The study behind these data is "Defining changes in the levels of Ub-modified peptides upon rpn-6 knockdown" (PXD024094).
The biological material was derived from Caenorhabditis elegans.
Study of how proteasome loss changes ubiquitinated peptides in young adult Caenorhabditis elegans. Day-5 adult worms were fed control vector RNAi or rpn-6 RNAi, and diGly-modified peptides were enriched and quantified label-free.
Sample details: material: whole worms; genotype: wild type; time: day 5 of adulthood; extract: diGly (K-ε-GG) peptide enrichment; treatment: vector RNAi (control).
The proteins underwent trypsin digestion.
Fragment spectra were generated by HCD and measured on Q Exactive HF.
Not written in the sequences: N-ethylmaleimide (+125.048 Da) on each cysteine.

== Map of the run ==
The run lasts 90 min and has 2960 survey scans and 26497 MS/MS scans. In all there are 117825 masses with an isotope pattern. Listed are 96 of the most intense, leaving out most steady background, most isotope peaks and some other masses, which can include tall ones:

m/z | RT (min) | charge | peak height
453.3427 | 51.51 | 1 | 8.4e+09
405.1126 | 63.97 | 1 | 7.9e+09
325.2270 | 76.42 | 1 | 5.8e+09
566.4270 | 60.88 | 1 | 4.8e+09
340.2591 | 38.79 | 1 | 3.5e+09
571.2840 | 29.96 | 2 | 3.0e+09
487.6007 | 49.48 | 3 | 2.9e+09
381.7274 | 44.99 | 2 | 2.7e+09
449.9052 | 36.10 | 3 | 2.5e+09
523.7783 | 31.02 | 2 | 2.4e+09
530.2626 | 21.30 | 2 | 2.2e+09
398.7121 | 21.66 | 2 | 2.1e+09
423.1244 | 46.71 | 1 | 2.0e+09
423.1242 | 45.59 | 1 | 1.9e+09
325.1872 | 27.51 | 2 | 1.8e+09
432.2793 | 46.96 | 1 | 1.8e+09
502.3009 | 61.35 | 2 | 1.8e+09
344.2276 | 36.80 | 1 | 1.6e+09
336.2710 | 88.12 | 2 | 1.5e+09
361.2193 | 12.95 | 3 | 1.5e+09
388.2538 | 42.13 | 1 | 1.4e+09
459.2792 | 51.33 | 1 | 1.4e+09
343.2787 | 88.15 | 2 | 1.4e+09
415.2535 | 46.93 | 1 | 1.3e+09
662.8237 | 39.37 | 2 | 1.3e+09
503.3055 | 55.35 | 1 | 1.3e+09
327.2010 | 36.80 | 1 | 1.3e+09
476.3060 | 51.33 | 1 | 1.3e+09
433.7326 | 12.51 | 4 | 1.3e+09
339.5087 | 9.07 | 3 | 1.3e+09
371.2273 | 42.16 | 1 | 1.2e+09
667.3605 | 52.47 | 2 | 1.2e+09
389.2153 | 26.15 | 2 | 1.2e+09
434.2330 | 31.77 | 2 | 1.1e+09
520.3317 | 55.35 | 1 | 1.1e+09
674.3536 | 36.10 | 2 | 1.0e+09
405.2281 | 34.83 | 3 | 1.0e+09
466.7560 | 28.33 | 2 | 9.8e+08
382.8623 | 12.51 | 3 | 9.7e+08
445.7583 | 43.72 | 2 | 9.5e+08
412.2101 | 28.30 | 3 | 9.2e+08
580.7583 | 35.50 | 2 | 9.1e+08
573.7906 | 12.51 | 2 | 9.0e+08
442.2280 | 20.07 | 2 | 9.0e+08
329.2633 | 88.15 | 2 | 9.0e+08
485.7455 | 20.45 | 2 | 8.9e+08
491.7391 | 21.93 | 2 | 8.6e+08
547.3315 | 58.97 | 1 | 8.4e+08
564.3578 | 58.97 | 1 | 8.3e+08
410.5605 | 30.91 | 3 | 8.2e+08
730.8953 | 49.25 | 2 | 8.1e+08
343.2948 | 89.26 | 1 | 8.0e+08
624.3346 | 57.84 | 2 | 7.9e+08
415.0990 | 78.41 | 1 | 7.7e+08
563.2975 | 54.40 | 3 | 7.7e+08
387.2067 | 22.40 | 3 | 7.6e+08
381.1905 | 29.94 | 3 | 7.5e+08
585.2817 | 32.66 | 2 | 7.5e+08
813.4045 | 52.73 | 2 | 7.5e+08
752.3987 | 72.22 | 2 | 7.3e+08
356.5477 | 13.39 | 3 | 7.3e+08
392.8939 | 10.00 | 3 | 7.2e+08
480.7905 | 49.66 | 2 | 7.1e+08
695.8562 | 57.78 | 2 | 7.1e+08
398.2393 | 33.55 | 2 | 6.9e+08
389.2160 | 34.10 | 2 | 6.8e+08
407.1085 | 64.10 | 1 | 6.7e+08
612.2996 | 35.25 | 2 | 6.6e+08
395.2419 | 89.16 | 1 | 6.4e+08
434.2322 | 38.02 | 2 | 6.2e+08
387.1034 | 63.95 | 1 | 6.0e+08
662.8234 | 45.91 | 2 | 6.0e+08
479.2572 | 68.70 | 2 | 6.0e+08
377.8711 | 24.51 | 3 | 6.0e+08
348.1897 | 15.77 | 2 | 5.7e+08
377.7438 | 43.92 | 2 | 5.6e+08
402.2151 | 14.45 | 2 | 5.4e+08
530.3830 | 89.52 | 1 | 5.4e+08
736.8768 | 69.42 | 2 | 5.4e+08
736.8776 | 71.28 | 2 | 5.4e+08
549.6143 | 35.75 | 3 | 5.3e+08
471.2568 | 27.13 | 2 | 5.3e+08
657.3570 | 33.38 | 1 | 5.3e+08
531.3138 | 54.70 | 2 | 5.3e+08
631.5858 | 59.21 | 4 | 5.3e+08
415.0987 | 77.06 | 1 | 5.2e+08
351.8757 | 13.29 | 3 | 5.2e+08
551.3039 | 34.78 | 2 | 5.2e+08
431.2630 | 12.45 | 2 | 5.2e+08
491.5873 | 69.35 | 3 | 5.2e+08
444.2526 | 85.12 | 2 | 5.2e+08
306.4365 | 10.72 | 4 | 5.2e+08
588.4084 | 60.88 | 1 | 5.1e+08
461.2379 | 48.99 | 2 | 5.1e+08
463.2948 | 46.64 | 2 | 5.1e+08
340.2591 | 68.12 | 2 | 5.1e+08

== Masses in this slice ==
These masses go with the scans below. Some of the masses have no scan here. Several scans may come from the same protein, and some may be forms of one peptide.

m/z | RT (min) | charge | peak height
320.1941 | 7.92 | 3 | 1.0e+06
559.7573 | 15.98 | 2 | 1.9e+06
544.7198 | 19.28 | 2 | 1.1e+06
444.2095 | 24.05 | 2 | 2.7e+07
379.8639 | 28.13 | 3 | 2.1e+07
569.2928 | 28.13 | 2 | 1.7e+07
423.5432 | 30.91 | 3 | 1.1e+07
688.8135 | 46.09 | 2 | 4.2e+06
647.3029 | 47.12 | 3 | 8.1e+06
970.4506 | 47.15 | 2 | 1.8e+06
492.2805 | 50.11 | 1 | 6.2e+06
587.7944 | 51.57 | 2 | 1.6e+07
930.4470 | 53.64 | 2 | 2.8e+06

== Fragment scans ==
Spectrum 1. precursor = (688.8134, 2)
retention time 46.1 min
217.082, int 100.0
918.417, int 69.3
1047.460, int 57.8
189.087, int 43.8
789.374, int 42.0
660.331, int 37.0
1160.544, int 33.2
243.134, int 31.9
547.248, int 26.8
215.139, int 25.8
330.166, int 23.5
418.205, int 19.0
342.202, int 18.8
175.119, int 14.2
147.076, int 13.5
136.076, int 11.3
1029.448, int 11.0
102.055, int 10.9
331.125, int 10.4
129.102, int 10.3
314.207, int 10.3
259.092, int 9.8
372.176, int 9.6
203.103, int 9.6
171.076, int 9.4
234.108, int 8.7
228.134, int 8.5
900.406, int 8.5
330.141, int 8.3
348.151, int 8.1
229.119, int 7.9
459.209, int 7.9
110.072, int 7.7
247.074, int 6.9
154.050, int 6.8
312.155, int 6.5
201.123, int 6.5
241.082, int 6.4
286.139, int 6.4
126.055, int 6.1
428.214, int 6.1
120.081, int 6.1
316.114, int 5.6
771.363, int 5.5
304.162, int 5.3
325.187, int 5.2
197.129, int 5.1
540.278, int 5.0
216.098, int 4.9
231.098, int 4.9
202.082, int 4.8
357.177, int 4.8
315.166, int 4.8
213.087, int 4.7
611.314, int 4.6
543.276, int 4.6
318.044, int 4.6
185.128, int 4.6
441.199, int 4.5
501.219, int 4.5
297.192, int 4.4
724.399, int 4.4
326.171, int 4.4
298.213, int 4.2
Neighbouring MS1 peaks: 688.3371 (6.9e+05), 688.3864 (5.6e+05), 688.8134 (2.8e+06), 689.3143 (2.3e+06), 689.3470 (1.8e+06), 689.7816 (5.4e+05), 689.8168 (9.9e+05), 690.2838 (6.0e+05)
Assignments:
175.119 y1+ +R
304.162 y2+ +E
418.205 y3+ +N
547.248 y4+ +E
660.331 y5+ +L
789.374 y6+ +E
918.417 y7+ +E
1047.460 y8+ +E
1160.544 y9+ +L
217.082 b2+ +SE
330.166 b3+ +L
459.209 b4+ +E
771.363 y6-H2O+
900.406 y7-H2O+
1029.448 y8-H2O+
312.155 b3-H2O+
441.199 b4-H2O+
189.087 a2+
215.139 internal EL-CO
231.098 internal EE-CO
241.082 internal EE-H2O
243.134 internal EL
259.092 internal EE
357.177 internal LEN
372.176 internal ELE
501.219 internal ELEE
102.055 immonium E
Candidate: SELEEELENER
Confidence in the match: 0.99
From: Myosin-4 (unc-54, P02566)

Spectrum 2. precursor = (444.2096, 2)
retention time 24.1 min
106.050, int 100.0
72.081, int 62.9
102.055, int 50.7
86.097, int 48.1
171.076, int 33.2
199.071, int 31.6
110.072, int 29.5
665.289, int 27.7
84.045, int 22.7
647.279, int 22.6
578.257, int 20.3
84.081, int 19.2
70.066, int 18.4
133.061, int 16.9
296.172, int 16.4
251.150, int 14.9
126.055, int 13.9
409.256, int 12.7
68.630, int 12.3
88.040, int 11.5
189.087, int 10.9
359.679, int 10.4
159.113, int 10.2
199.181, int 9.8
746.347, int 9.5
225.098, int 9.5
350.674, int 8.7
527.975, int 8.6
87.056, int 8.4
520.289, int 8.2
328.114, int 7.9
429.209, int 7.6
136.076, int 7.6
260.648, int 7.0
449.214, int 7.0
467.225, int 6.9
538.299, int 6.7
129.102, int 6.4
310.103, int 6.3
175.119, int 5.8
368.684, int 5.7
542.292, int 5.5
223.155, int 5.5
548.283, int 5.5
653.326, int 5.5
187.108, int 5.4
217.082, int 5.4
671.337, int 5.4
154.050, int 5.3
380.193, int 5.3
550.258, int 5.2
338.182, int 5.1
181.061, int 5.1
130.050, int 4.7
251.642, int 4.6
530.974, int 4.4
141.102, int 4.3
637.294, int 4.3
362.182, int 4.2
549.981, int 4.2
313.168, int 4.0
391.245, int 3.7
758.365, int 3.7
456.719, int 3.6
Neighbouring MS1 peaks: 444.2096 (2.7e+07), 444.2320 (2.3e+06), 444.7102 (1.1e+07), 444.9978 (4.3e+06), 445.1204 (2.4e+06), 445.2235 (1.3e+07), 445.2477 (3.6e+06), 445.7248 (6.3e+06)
Assignments:
106.050 y1+ +S
429.209 y4+ +HSV
542.292 y5+ +L
671.337 y6+ +E
758.365 y7+ +S
217.082 b2+ +ES
88.040 y1-H2O+
187.108 y2-H2O+
653.326 y6-H2O+
199.071 b2-H2O+
328.114 b3-H2O+
578.257 b5-H2O+
665.289 b6-H2O+
102.055 a1+
189.087 a2+
223.155 internal LH-CO
225.098 internal HS
251.150 internal LH
338.182 internal LHS
362.182 internal ELH-H2O
380.193 internal ELH
467.225 internal SELH
72.081 immonium V
84.045 immonium E-H2O
86.097 immonium L/I
110.072 immonium H
Candidate: ESELHSVS
Confidence in the match: 0.99
From: Myosin-4 (unc-54, P02566)

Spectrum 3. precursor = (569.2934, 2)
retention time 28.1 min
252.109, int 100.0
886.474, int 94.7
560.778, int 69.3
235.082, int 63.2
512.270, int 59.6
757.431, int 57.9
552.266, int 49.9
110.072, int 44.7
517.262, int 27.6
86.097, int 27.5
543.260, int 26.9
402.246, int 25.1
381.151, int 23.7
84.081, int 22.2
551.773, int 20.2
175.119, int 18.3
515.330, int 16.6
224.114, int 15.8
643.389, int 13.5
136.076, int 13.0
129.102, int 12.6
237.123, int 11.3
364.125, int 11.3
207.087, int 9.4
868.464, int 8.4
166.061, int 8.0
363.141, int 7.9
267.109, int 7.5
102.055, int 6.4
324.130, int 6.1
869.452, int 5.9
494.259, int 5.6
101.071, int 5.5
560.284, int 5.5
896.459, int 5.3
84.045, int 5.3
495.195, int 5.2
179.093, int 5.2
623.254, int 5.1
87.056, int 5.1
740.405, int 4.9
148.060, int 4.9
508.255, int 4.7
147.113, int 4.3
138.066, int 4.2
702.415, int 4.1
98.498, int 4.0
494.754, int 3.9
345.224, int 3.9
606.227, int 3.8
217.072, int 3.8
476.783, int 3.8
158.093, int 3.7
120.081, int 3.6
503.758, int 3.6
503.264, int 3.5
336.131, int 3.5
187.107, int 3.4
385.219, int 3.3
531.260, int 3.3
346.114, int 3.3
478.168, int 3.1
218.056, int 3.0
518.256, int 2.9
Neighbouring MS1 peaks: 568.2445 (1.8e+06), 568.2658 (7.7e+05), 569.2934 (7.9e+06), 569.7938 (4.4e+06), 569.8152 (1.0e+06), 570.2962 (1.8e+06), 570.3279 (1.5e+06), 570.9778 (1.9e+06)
Assignments:
175.119 y1+ +R
345.224 y3+ +GL
402.246 y4+ +G
515.330 y5+ +L
643.389 y6+ +Q
757.431 y7+ +N
886.474 y8+ +E
512.270 y9++ +H
252.109 b2+ +NH
381.151 b3+ +E
495.195 b4+ +N
623.254 b5+ +Q
158.093 y1-NH3+
385.219 y4-NH3+
740.405 y7-NH3+
868.464 y8-H2O+
869.452 y8-NH3+
503.264 y9-H2O++
503.758 y9-NH3++
235.082 b2-NH3+
363.141 b3-H2O+
364.125 b3-NH3+
478.168 b4-NH3+
606.227 b5-NH3+
87.056 a1+
224.114 a2+
560.284 precursor-H2O++
560.778 precursor-NH3++
267.109 internal HE
84.045 immonium E-H2O
86.097 immonium L/I
101.071 immonium Q
102.055 immonium E
110.072 immonium H
Candidate: NHENQLGGLR
Confidence in the match: 0.99
From: Myosin-4 (unc-54, P02566)

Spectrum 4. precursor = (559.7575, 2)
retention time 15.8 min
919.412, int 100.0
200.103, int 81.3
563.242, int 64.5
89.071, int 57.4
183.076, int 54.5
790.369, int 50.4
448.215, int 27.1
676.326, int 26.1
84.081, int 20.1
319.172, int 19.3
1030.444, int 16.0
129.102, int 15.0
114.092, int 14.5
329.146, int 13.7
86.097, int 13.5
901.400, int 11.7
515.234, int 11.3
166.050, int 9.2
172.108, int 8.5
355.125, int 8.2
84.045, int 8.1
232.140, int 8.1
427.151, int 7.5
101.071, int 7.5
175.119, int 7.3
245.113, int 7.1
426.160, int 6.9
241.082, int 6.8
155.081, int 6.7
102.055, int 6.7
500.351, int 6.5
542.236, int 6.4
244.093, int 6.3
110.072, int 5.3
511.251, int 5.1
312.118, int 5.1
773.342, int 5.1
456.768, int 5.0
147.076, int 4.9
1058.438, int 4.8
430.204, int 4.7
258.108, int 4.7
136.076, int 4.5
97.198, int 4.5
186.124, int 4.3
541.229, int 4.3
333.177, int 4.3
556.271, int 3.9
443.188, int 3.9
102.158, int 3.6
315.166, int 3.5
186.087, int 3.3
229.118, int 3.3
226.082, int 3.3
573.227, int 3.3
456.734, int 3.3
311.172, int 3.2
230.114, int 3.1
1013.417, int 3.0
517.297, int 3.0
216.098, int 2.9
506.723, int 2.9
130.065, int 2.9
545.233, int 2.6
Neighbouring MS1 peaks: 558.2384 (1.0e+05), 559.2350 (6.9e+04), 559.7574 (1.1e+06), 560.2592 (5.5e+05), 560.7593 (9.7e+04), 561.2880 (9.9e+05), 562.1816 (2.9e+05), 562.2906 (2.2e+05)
Assignments:
175.119 y1+ +R
232.140 y2+ +G
319.172 y3+ +S
448.215 y4+ +E
563.242 y5+ +D
676.326 y6+ +I
790.369 y7+ +N
919.412 y8+ +E
200.103 b2+ +AQ
329.146 b3+ +E
443.188 b4+ +N
556.271 b5+ +I
430.204 y4-H2O+
545.233 y5-H2O+
773.342 y7-NH3+
901.400 y8-H2O+
1030.444 y9-NH3+
515.234 y9-H2O++
183.076 b2-NH3+
312.118 b3-NH3+
426.160 b4-NH3+
172.108 a2+
216.098 internal EN-CO
226.082 internal EN-H2O
229.118 internal ID
230.114 internal QE-CO
244.093 internal EN
258.108 internal QE
84.045 immonium E-H2O
86.097 immonium L/I
101.071 immonium Q
102.055 immonium E
Candidate: AQENIDESGR
Confidence in the match: 0.99
From: Myosin-4 (unc-54, P02566)

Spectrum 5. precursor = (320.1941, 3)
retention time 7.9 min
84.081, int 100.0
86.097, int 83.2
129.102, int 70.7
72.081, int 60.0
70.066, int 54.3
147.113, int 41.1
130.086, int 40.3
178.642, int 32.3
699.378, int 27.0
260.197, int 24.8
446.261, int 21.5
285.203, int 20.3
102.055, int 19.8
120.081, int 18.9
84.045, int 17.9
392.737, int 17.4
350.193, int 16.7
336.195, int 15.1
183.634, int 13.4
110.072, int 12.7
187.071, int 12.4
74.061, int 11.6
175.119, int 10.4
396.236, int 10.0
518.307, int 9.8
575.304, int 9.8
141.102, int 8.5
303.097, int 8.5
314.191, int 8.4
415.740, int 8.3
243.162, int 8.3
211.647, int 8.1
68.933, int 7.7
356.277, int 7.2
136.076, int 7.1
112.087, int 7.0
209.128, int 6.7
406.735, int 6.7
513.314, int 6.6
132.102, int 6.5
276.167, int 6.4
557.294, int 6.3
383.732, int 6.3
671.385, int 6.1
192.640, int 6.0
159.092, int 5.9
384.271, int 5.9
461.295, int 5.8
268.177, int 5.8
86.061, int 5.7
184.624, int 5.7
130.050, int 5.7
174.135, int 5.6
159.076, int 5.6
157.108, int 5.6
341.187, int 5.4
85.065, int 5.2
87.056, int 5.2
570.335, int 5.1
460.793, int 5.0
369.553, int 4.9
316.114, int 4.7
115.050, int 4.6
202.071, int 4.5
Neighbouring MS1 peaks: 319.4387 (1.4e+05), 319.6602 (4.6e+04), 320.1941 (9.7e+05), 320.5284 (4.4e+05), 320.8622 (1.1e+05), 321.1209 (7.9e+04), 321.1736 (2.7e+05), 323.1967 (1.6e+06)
Assignments:
147.113 y1+ +K
74.061 y1++
260.197 y2+ +L
446.261 y4+ +GE
575.304 y5+ +E
285.203 b2+ +RK
384.271 b3+ +V
192.640 b3++
513.314 b4+ +E
570.335 b5+ +G
699.378 b6+ +E
350.193 b6++
406.735 b7++ +L
129.102 y1-H2O+
130.086 y1-NH3+
557.294 y5-H2O+
268.177 b2-NH3+
183.634 b3-H2O++
341.187 b6-H2O++
356.277 a3+
671.385 a6+
314.191 precursor-H2O+++
159.076 internal EG-CO
187.071 internal EG
316.114 internal EGE
72.081 immonium V
84.045 immonium E-H2O
84.081 immonium K-NH3
86.097 immonium L/I
102.055 immonium E
112.087 immonium R-NH3
Candidate: RKVEGELK
Confidence in the match: 0.99
From: Myosin-4 (unc-54, P02566) (or a close relative)

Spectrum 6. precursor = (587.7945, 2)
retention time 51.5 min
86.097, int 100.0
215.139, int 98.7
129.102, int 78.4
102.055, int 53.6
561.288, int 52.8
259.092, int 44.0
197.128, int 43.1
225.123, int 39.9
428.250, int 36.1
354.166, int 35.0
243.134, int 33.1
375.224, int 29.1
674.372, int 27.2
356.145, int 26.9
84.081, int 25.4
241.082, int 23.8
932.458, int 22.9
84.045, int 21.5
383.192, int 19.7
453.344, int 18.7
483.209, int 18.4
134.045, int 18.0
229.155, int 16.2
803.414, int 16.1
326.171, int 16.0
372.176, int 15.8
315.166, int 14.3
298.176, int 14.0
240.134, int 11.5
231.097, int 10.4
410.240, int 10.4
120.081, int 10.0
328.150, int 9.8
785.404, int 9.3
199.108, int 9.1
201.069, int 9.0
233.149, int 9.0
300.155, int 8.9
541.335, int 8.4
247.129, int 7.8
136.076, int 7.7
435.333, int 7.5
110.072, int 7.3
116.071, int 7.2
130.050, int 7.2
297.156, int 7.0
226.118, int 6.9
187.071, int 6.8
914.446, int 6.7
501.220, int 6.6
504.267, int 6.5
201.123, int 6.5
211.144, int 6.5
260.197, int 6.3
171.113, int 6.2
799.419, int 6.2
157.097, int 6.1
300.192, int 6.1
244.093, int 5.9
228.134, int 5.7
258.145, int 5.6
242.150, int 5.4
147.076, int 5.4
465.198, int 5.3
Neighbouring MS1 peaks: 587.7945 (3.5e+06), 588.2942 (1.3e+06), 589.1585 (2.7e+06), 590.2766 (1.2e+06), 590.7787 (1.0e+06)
Assignments:
134.045 y1+ +D
247.129 y2+ +L
375.224 y3+ +K
504.267 y4+ +E
561.288 y5+ +G
674.372 y6+ +L
803.414 y7+ +E
932.458 y8+ +E
243.134 b2+ +EL
372.176 b3+ +E
501.220 b4+ +E
785.404 y7-H2O+
914.446 y8-H2O+
225.123 b2-H2O+
354.166 b3-H2O+
483.209 b4-H2O+
102.055 a1+
215.139 a2+
171.113 internal LG
187.071 internal GE
231.097 internal EE-CO
240.134 internal EK-H2O
241.082 internal EE-H2O
258.145 internal EK
259.092 internal EE
297.156 internal GEK-H2O
300.155 internal ELG
315.166 internal GEK
428.250 internal LGEK
84.045 immonium E-H2O
84.081 immonium K-NH3
86.097 immonium L/I
Candidate: ELEELGEKLD
Confidence in the match: 0.99
From: Myosin-4 (unc-54, P02566)

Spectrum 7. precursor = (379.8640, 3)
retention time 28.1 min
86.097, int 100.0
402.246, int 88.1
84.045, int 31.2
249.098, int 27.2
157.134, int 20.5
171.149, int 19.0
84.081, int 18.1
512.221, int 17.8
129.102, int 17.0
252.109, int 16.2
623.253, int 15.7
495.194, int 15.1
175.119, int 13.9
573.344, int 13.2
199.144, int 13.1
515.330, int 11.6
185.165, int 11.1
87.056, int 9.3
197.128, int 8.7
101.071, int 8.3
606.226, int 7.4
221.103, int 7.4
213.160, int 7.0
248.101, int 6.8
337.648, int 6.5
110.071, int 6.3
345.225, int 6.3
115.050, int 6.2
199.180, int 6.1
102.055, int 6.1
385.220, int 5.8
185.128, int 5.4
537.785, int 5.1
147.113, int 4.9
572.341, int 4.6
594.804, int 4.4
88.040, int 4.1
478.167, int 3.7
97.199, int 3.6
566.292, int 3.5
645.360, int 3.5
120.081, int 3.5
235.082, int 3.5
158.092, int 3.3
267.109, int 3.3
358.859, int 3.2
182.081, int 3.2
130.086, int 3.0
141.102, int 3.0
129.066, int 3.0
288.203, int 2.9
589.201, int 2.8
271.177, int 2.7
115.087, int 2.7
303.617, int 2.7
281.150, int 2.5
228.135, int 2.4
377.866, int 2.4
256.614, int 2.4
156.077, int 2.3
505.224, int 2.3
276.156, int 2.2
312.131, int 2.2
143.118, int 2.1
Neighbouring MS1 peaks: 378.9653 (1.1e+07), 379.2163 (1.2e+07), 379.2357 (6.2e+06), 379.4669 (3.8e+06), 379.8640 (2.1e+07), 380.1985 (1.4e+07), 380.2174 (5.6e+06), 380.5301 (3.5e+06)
The same neutral mass as scan 3, at another charge and at about the same time. Shared peaks include that scan's b2+, b4+, b5+, y1+, y3+, y4+ and y5+.
Assignments:
175.119 y1+ +R
288.203 y2+ +L
345.225 y3+ +G
402.246 y4+ +G
515.330 y5+ +L
252.109 b2+ +NH
495.194 b4+ +EN
248.101 b4++
623.253 b5+ +Q
312.131 b5++
158.092 y1-NH3+
271.177 y2-NH3+
385.220 y4-NH3+
235.082 b2-NH3+
478.167 b4-NH3+
606.226 b5-NH3+
303.617 b5-NH3++
87.056 a1+
115.050 internal GG
228.135 internal LGG
249.098 internal HE-H2O
267.109 internal HE
84.045 immonium E-H2O
86.097 immonium L/I
101.071 immonium Q
102.055 immonium E
110.071 immonium H
Candidate: NHENQLGGLR
Confidence in the match: 0.99
From: Myosin-4 (unc-54, P02566)

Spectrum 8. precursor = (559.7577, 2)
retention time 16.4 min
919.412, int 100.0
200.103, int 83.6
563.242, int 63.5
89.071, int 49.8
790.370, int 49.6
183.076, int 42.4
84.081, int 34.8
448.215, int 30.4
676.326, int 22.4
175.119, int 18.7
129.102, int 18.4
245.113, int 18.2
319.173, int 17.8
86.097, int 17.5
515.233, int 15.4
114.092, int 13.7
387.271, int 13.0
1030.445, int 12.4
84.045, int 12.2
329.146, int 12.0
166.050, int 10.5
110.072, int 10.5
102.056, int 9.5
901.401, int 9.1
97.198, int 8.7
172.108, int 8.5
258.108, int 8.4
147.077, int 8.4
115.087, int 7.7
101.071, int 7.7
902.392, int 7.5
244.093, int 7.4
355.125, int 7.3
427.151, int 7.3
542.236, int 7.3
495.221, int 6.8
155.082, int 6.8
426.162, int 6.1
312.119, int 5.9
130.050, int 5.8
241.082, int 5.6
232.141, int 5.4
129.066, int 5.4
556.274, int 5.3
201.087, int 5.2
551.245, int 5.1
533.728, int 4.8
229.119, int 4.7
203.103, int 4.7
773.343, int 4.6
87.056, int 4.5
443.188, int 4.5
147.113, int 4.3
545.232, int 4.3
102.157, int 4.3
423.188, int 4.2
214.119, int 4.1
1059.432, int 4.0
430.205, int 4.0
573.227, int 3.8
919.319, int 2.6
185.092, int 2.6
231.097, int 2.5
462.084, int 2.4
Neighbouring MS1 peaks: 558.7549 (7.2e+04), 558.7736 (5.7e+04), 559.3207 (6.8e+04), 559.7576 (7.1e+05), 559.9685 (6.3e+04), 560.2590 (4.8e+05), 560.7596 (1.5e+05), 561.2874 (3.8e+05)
Same precursor as scan 4. Shared peaks include scan 4's y1+, y2+, y3+, y4+, y5+, y6+, y7+ and y8+.
Assignments:
175.119 y1+ +R
232.141 y2+ +G
319.173 y3+ +S
448.215 y4+ +E
563.242 y5+ +D
676.326 y6+ +I
790.370 y7+ +N
919.412 y8+ +E
200.103 b2+ +AQ
329.146 b3+ +E
443.188 b4+ +N
556.274 b5+ +I
430.205 y4-H2O+
545.232 y5-H2O+
773.343 y7-NH3+
901.401 y8-H2O+
902.392 y8-NH3+
1030.445 y9-NH3+
515.233 y9-H2O++
183.076 b2-NH3+
312.119 b3-NH3+
426.162 b4-NH3+
172.108 a2+
551.245 precursor-NH3++
229.119 internal ID
244.093 internal EN
258.108 internal QE
84.045 immonium E-H2O
86.097 immonium L/I
87.056 immonium N
101.071 immonium Q
102.056 immonium E
Candidate: AQENIDESGR
Confidence in the match: 0.99
From: Myosin-4 (unc-54, P02566)

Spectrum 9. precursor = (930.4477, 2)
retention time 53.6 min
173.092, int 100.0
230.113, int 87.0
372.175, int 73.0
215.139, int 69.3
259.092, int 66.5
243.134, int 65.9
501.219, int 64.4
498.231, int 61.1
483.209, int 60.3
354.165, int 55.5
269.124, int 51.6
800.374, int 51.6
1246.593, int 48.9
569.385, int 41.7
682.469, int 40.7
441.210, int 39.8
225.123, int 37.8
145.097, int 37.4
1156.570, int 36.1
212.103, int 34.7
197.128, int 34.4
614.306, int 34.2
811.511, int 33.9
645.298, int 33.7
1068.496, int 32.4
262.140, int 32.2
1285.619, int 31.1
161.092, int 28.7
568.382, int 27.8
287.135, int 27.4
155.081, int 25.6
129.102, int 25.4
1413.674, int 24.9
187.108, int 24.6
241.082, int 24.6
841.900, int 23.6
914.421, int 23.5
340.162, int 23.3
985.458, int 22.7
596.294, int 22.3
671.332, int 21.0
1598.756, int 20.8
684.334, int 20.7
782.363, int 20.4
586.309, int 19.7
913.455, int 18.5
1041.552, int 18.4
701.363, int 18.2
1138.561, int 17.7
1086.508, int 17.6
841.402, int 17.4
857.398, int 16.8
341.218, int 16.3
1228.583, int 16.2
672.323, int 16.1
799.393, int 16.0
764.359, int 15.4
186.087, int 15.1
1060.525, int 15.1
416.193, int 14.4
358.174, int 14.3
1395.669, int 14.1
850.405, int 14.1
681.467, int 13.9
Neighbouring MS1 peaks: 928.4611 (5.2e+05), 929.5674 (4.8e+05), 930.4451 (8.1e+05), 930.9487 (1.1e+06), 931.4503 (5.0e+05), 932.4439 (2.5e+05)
Relative to scan 6, this peptide measures about 685.31 Da heavier. The peaks in common include that scan's b2+, b3+ and b4+. Moved by the same mass: that scan's y3+ to 1060.525 (y11+ here), y5+ to 1246.593 (y13+ here).
Assignments:
161.092 y2+ +AA
262.140 y3+ +T
1060.525 y11+
1246.593 y13+ +GE
243.134 b2+ +EL
372.175 b3+ +E
501.219 b4+ +E
614.306 b5+ +L
671.332 b6+ +G
800.374 b7+ +E
1041.552 b9+ +KL
1156.570 b10+ +D
1285.619 b11+ +E
1413.674 b12+ +Q
764.359 b14++ +GG
1598.756 b15+ +A
850.405 b16++ +T
914.421 y10-H2O+
1228.583 y13-H2O+
225.123 b2-H2O+
354.165 b3-H2O+
483.209 b4-H2O+
596.294 b5-H2O+
782.363 b7-H2O+
1138.561 b10-H2O+
1395.669 b12-H2O+
841.402 b16-H2O++
841.900 b16-NH3++
215.139 a2+
586.309 a5+
145.097 internal AT-CO
155.081 internal AT-H2O
173.092 internal AT
186.087 internal QG
212.103 internal GAT-H2O
230.113 internal GAT
241.082 internal EE-H2O
259.092 internal EE
287.135 internal GGAT
Candidate: ELEELGEKLDEQGGATAA
Confidence in the match: 0.99
From: Myosin-4 (unc-54, P02566)

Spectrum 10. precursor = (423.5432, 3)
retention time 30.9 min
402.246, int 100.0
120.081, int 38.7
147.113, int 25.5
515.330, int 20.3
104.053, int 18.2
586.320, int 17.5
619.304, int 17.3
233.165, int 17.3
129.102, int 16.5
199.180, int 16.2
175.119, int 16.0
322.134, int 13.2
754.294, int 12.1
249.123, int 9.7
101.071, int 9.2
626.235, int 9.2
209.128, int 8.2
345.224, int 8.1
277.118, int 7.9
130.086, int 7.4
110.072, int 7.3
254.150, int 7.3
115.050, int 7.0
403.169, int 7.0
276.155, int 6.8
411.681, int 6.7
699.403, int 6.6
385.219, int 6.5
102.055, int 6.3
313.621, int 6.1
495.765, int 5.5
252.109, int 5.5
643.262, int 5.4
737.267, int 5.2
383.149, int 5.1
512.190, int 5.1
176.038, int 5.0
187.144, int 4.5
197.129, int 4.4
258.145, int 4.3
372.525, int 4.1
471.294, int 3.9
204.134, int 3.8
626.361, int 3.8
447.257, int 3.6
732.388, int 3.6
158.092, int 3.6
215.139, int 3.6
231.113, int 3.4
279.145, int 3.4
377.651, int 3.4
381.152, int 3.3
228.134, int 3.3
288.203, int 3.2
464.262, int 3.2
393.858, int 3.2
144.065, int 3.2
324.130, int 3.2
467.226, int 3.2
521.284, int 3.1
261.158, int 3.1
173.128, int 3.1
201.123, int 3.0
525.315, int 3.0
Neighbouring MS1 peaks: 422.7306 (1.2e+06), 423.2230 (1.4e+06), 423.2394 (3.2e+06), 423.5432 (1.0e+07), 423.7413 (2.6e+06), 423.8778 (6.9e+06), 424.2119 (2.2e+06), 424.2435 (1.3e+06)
Against scan 3, the neutral mass is about 131.04 Da heavier. Shared peaks include scan 3's y1+, y3+, y4+ and y5+. Moved by the same mass: that scan's b2+ to 383.149 (b3+ here), b3+ to 512.190 (b4+ here), b4+ to 626.235 (b5+ here), b5+ to 754.294 (b6+ here).
Assignments:
175.119 y1+ +R
288.203 y2+ +L
345.224 y3+ +G
402.246 y4+ +G
515.330 y5+ +L
383.149 b3+ +MNH
512.190 b4+ +E
626.235 b5+ +N
313.621 b5++
754.294 b6+ +Q
377.651 b6++
158.092 y1-NH3+
385.219 y4-NH3+
626.361 y6-NH3+
737.267 b6-NH3+
228.134 internal LGG
381.152 internal NHE
101.071 immonium Q
102.055 immonium E
104.053 immonium M
110.072 immonium H
Candidate: MNHENQLGGLR
Confidence in the match: 0.99
From: Myosin-4 (unc-54, P02566)

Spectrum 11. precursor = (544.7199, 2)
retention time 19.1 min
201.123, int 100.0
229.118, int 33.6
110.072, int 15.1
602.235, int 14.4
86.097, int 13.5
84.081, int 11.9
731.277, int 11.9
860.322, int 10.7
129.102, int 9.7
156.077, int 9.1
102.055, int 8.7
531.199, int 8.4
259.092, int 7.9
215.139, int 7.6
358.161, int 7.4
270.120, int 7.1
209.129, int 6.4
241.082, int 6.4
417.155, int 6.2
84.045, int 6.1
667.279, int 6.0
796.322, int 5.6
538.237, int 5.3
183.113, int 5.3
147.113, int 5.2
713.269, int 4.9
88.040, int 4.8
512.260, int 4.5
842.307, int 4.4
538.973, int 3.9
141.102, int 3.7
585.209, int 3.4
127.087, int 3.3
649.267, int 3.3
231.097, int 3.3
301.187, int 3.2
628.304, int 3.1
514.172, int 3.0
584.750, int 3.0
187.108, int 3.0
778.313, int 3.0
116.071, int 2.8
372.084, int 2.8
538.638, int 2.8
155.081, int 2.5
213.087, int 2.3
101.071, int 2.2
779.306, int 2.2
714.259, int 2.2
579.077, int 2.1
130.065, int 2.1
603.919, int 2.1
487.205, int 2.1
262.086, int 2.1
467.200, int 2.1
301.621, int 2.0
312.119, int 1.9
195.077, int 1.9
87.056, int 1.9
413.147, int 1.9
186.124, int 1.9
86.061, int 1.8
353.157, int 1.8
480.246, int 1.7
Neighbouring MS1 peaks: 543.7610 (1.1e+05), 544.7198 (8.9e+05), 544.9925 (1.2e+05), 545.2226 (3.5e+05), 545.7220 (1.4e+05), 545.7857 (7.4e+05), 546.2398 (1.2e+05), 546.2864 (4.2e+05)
Assignments:
156.077 y1+ +H
270.120 y2+ +N
417.155 y3+ +M[Oxidation]
531.199 y4+ +N
602.235 y5+ +A
301.621 y5++
731.277 y6+ +E
860.322 y7+ +E
229.118 b2+ +DL
358.161 b3+ +E
487.205 b4+ +E
353.157 y3-CH4SO+
467.200 y4-CH4SO+
514.172 y4-NH3+
538.237 y5-CH4SO+
585.209 y5-NH3+
667.279 y6-CH4SO+
713.269 y6-H2O+
796.322 y7-CH4SO+
842.307 y7-H2O+
88.040 a1+
201.123 a2+
231.097 internal EE-CO
241.082 internal EE-H2O
259.092 internal EE
262.086 internal NM[Oxidation]
84.045 immonium E-H2O
86.097 immonium L/I
87.056 immonium N
102.055 immonium E
110.072 immonium H
Candidate: DLEEANM[Oxidation]NH
Confidence in the match: 0.99
From: Myosin-4 (unc-54, P02566)

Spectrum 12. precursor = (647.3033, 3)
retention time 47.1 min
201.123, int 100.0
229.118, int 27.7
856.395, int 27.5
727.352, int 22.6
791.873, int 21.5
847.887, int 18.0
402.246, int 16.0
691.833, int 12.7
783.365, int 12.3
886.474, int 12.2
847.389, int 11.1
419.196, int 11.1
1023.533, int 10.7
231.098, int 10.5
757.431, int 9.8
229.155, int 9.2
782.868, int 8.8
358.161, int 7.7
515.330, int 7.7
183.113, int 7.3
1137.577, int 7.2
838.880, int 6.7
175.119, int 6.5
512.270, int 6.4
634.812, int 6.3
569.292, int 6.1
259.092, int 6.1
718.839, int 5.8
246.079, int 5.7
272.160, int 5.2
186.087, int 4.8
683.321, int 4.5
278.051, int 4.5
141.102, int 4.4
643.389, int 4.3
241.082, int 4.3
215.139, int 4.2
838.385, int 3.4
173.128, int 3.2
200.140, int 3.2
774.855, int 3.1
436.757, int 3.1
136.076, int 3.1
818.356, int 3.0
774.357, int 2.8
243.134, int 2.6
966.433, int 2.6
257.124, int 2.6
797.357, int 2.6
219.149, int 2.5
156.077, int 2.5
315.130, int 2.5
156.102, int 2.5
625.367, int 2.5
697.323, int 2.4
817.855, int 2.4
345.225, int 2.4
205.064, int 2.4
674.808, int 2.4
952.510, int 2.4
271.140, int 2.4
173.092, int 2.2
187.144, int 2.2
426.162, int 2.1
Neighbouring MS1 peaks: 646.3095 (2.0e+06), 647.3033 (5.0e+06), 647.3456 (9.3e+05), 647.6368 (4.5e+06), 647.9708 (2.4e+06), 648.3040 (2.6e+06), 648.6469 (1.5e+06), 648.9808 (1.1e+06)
Compared with scan 10, this peptide measures about 671.28 Da heavier. Recurring here: that scan's y1+, y3+, y4+ and y5+.
Assignments:
175.119 y1+ +R
345.225 y3+ +GL
402.246 y4+ +G
515.330 y5+ +L
643.389 y6+ +Q
757.431 y7+ +N
886.474 y8+ +E
1023.533 y9+ +H
512.270 y9++
1137.577 y10+ +N
569.292 y10++
634.812 y11++ +M
691.833 y12++ +N
727.352 y13++ +A
791.873 y14++ +E
856.395 y15++ +E
229.118 b2+ +DL
358.161 b3+ +E
683.321 y12-NH3++
718.839 y13-NH3++
782.868 y14-H2O++
783.365 y14-NH3++
847.389 y15-H2O++
847.887 y15-NH3++
201.123 a2+
186.087 internal AN
215.139 internal LE-CO
231.098 internal EE-CO
241.082 internal EE-H2O
243.134 internal LE
259.092 internal EE
315.130 internal EAN
Candidate: DLEEANMNHENQLGGLR
Confidence in the match: 0.99
From: Myosin-4 (unc-54, P02566)

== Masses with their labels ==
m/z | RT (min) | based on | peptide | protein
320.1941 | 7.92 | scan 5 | RKVEGELK | unc-54 (or a close relative)
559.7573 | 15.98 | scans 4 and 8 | AQENIDESGR | unc-54
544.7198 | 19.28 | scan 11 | DLEEANM[Oxidation]NH | unc-54
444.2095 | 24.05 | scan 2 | ESELHSVS | unc-54
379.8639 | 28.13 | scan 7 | NHENQLGGLR | unc-54
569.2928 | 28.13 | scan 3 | NHENQLGGLR | unc-54
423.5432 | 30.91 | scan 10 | MNHENQLGGLR | unc-54
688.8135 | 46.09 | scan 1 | SELEEELENER | unc-54
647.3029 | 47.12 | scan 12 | DLEEANMNHENQLGGLR | unc-54
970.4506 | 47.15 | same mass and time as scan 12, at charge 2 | DLEEANMNHENQLGGLR | unc-54
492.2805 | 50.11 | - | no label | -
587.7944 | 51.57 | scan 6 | ELEELGEKLD | unc-54
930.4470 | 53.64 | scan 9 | ELEELGEKLDEQGGATAA | unc-54

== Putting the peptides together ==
- Scans 1, 2, 3, 4, 5, 6, 7, 8, 9, 10, 11 and 12: 10 peptides of Myosin-4 (unc-54, P02566). These scans cover residues 1062-1069, 1071-1080, 1093-1100, 1125-1135, 1151-1168 and 1186-1202 of its 1963 residues. 1 of the peptides could also come from a close relative.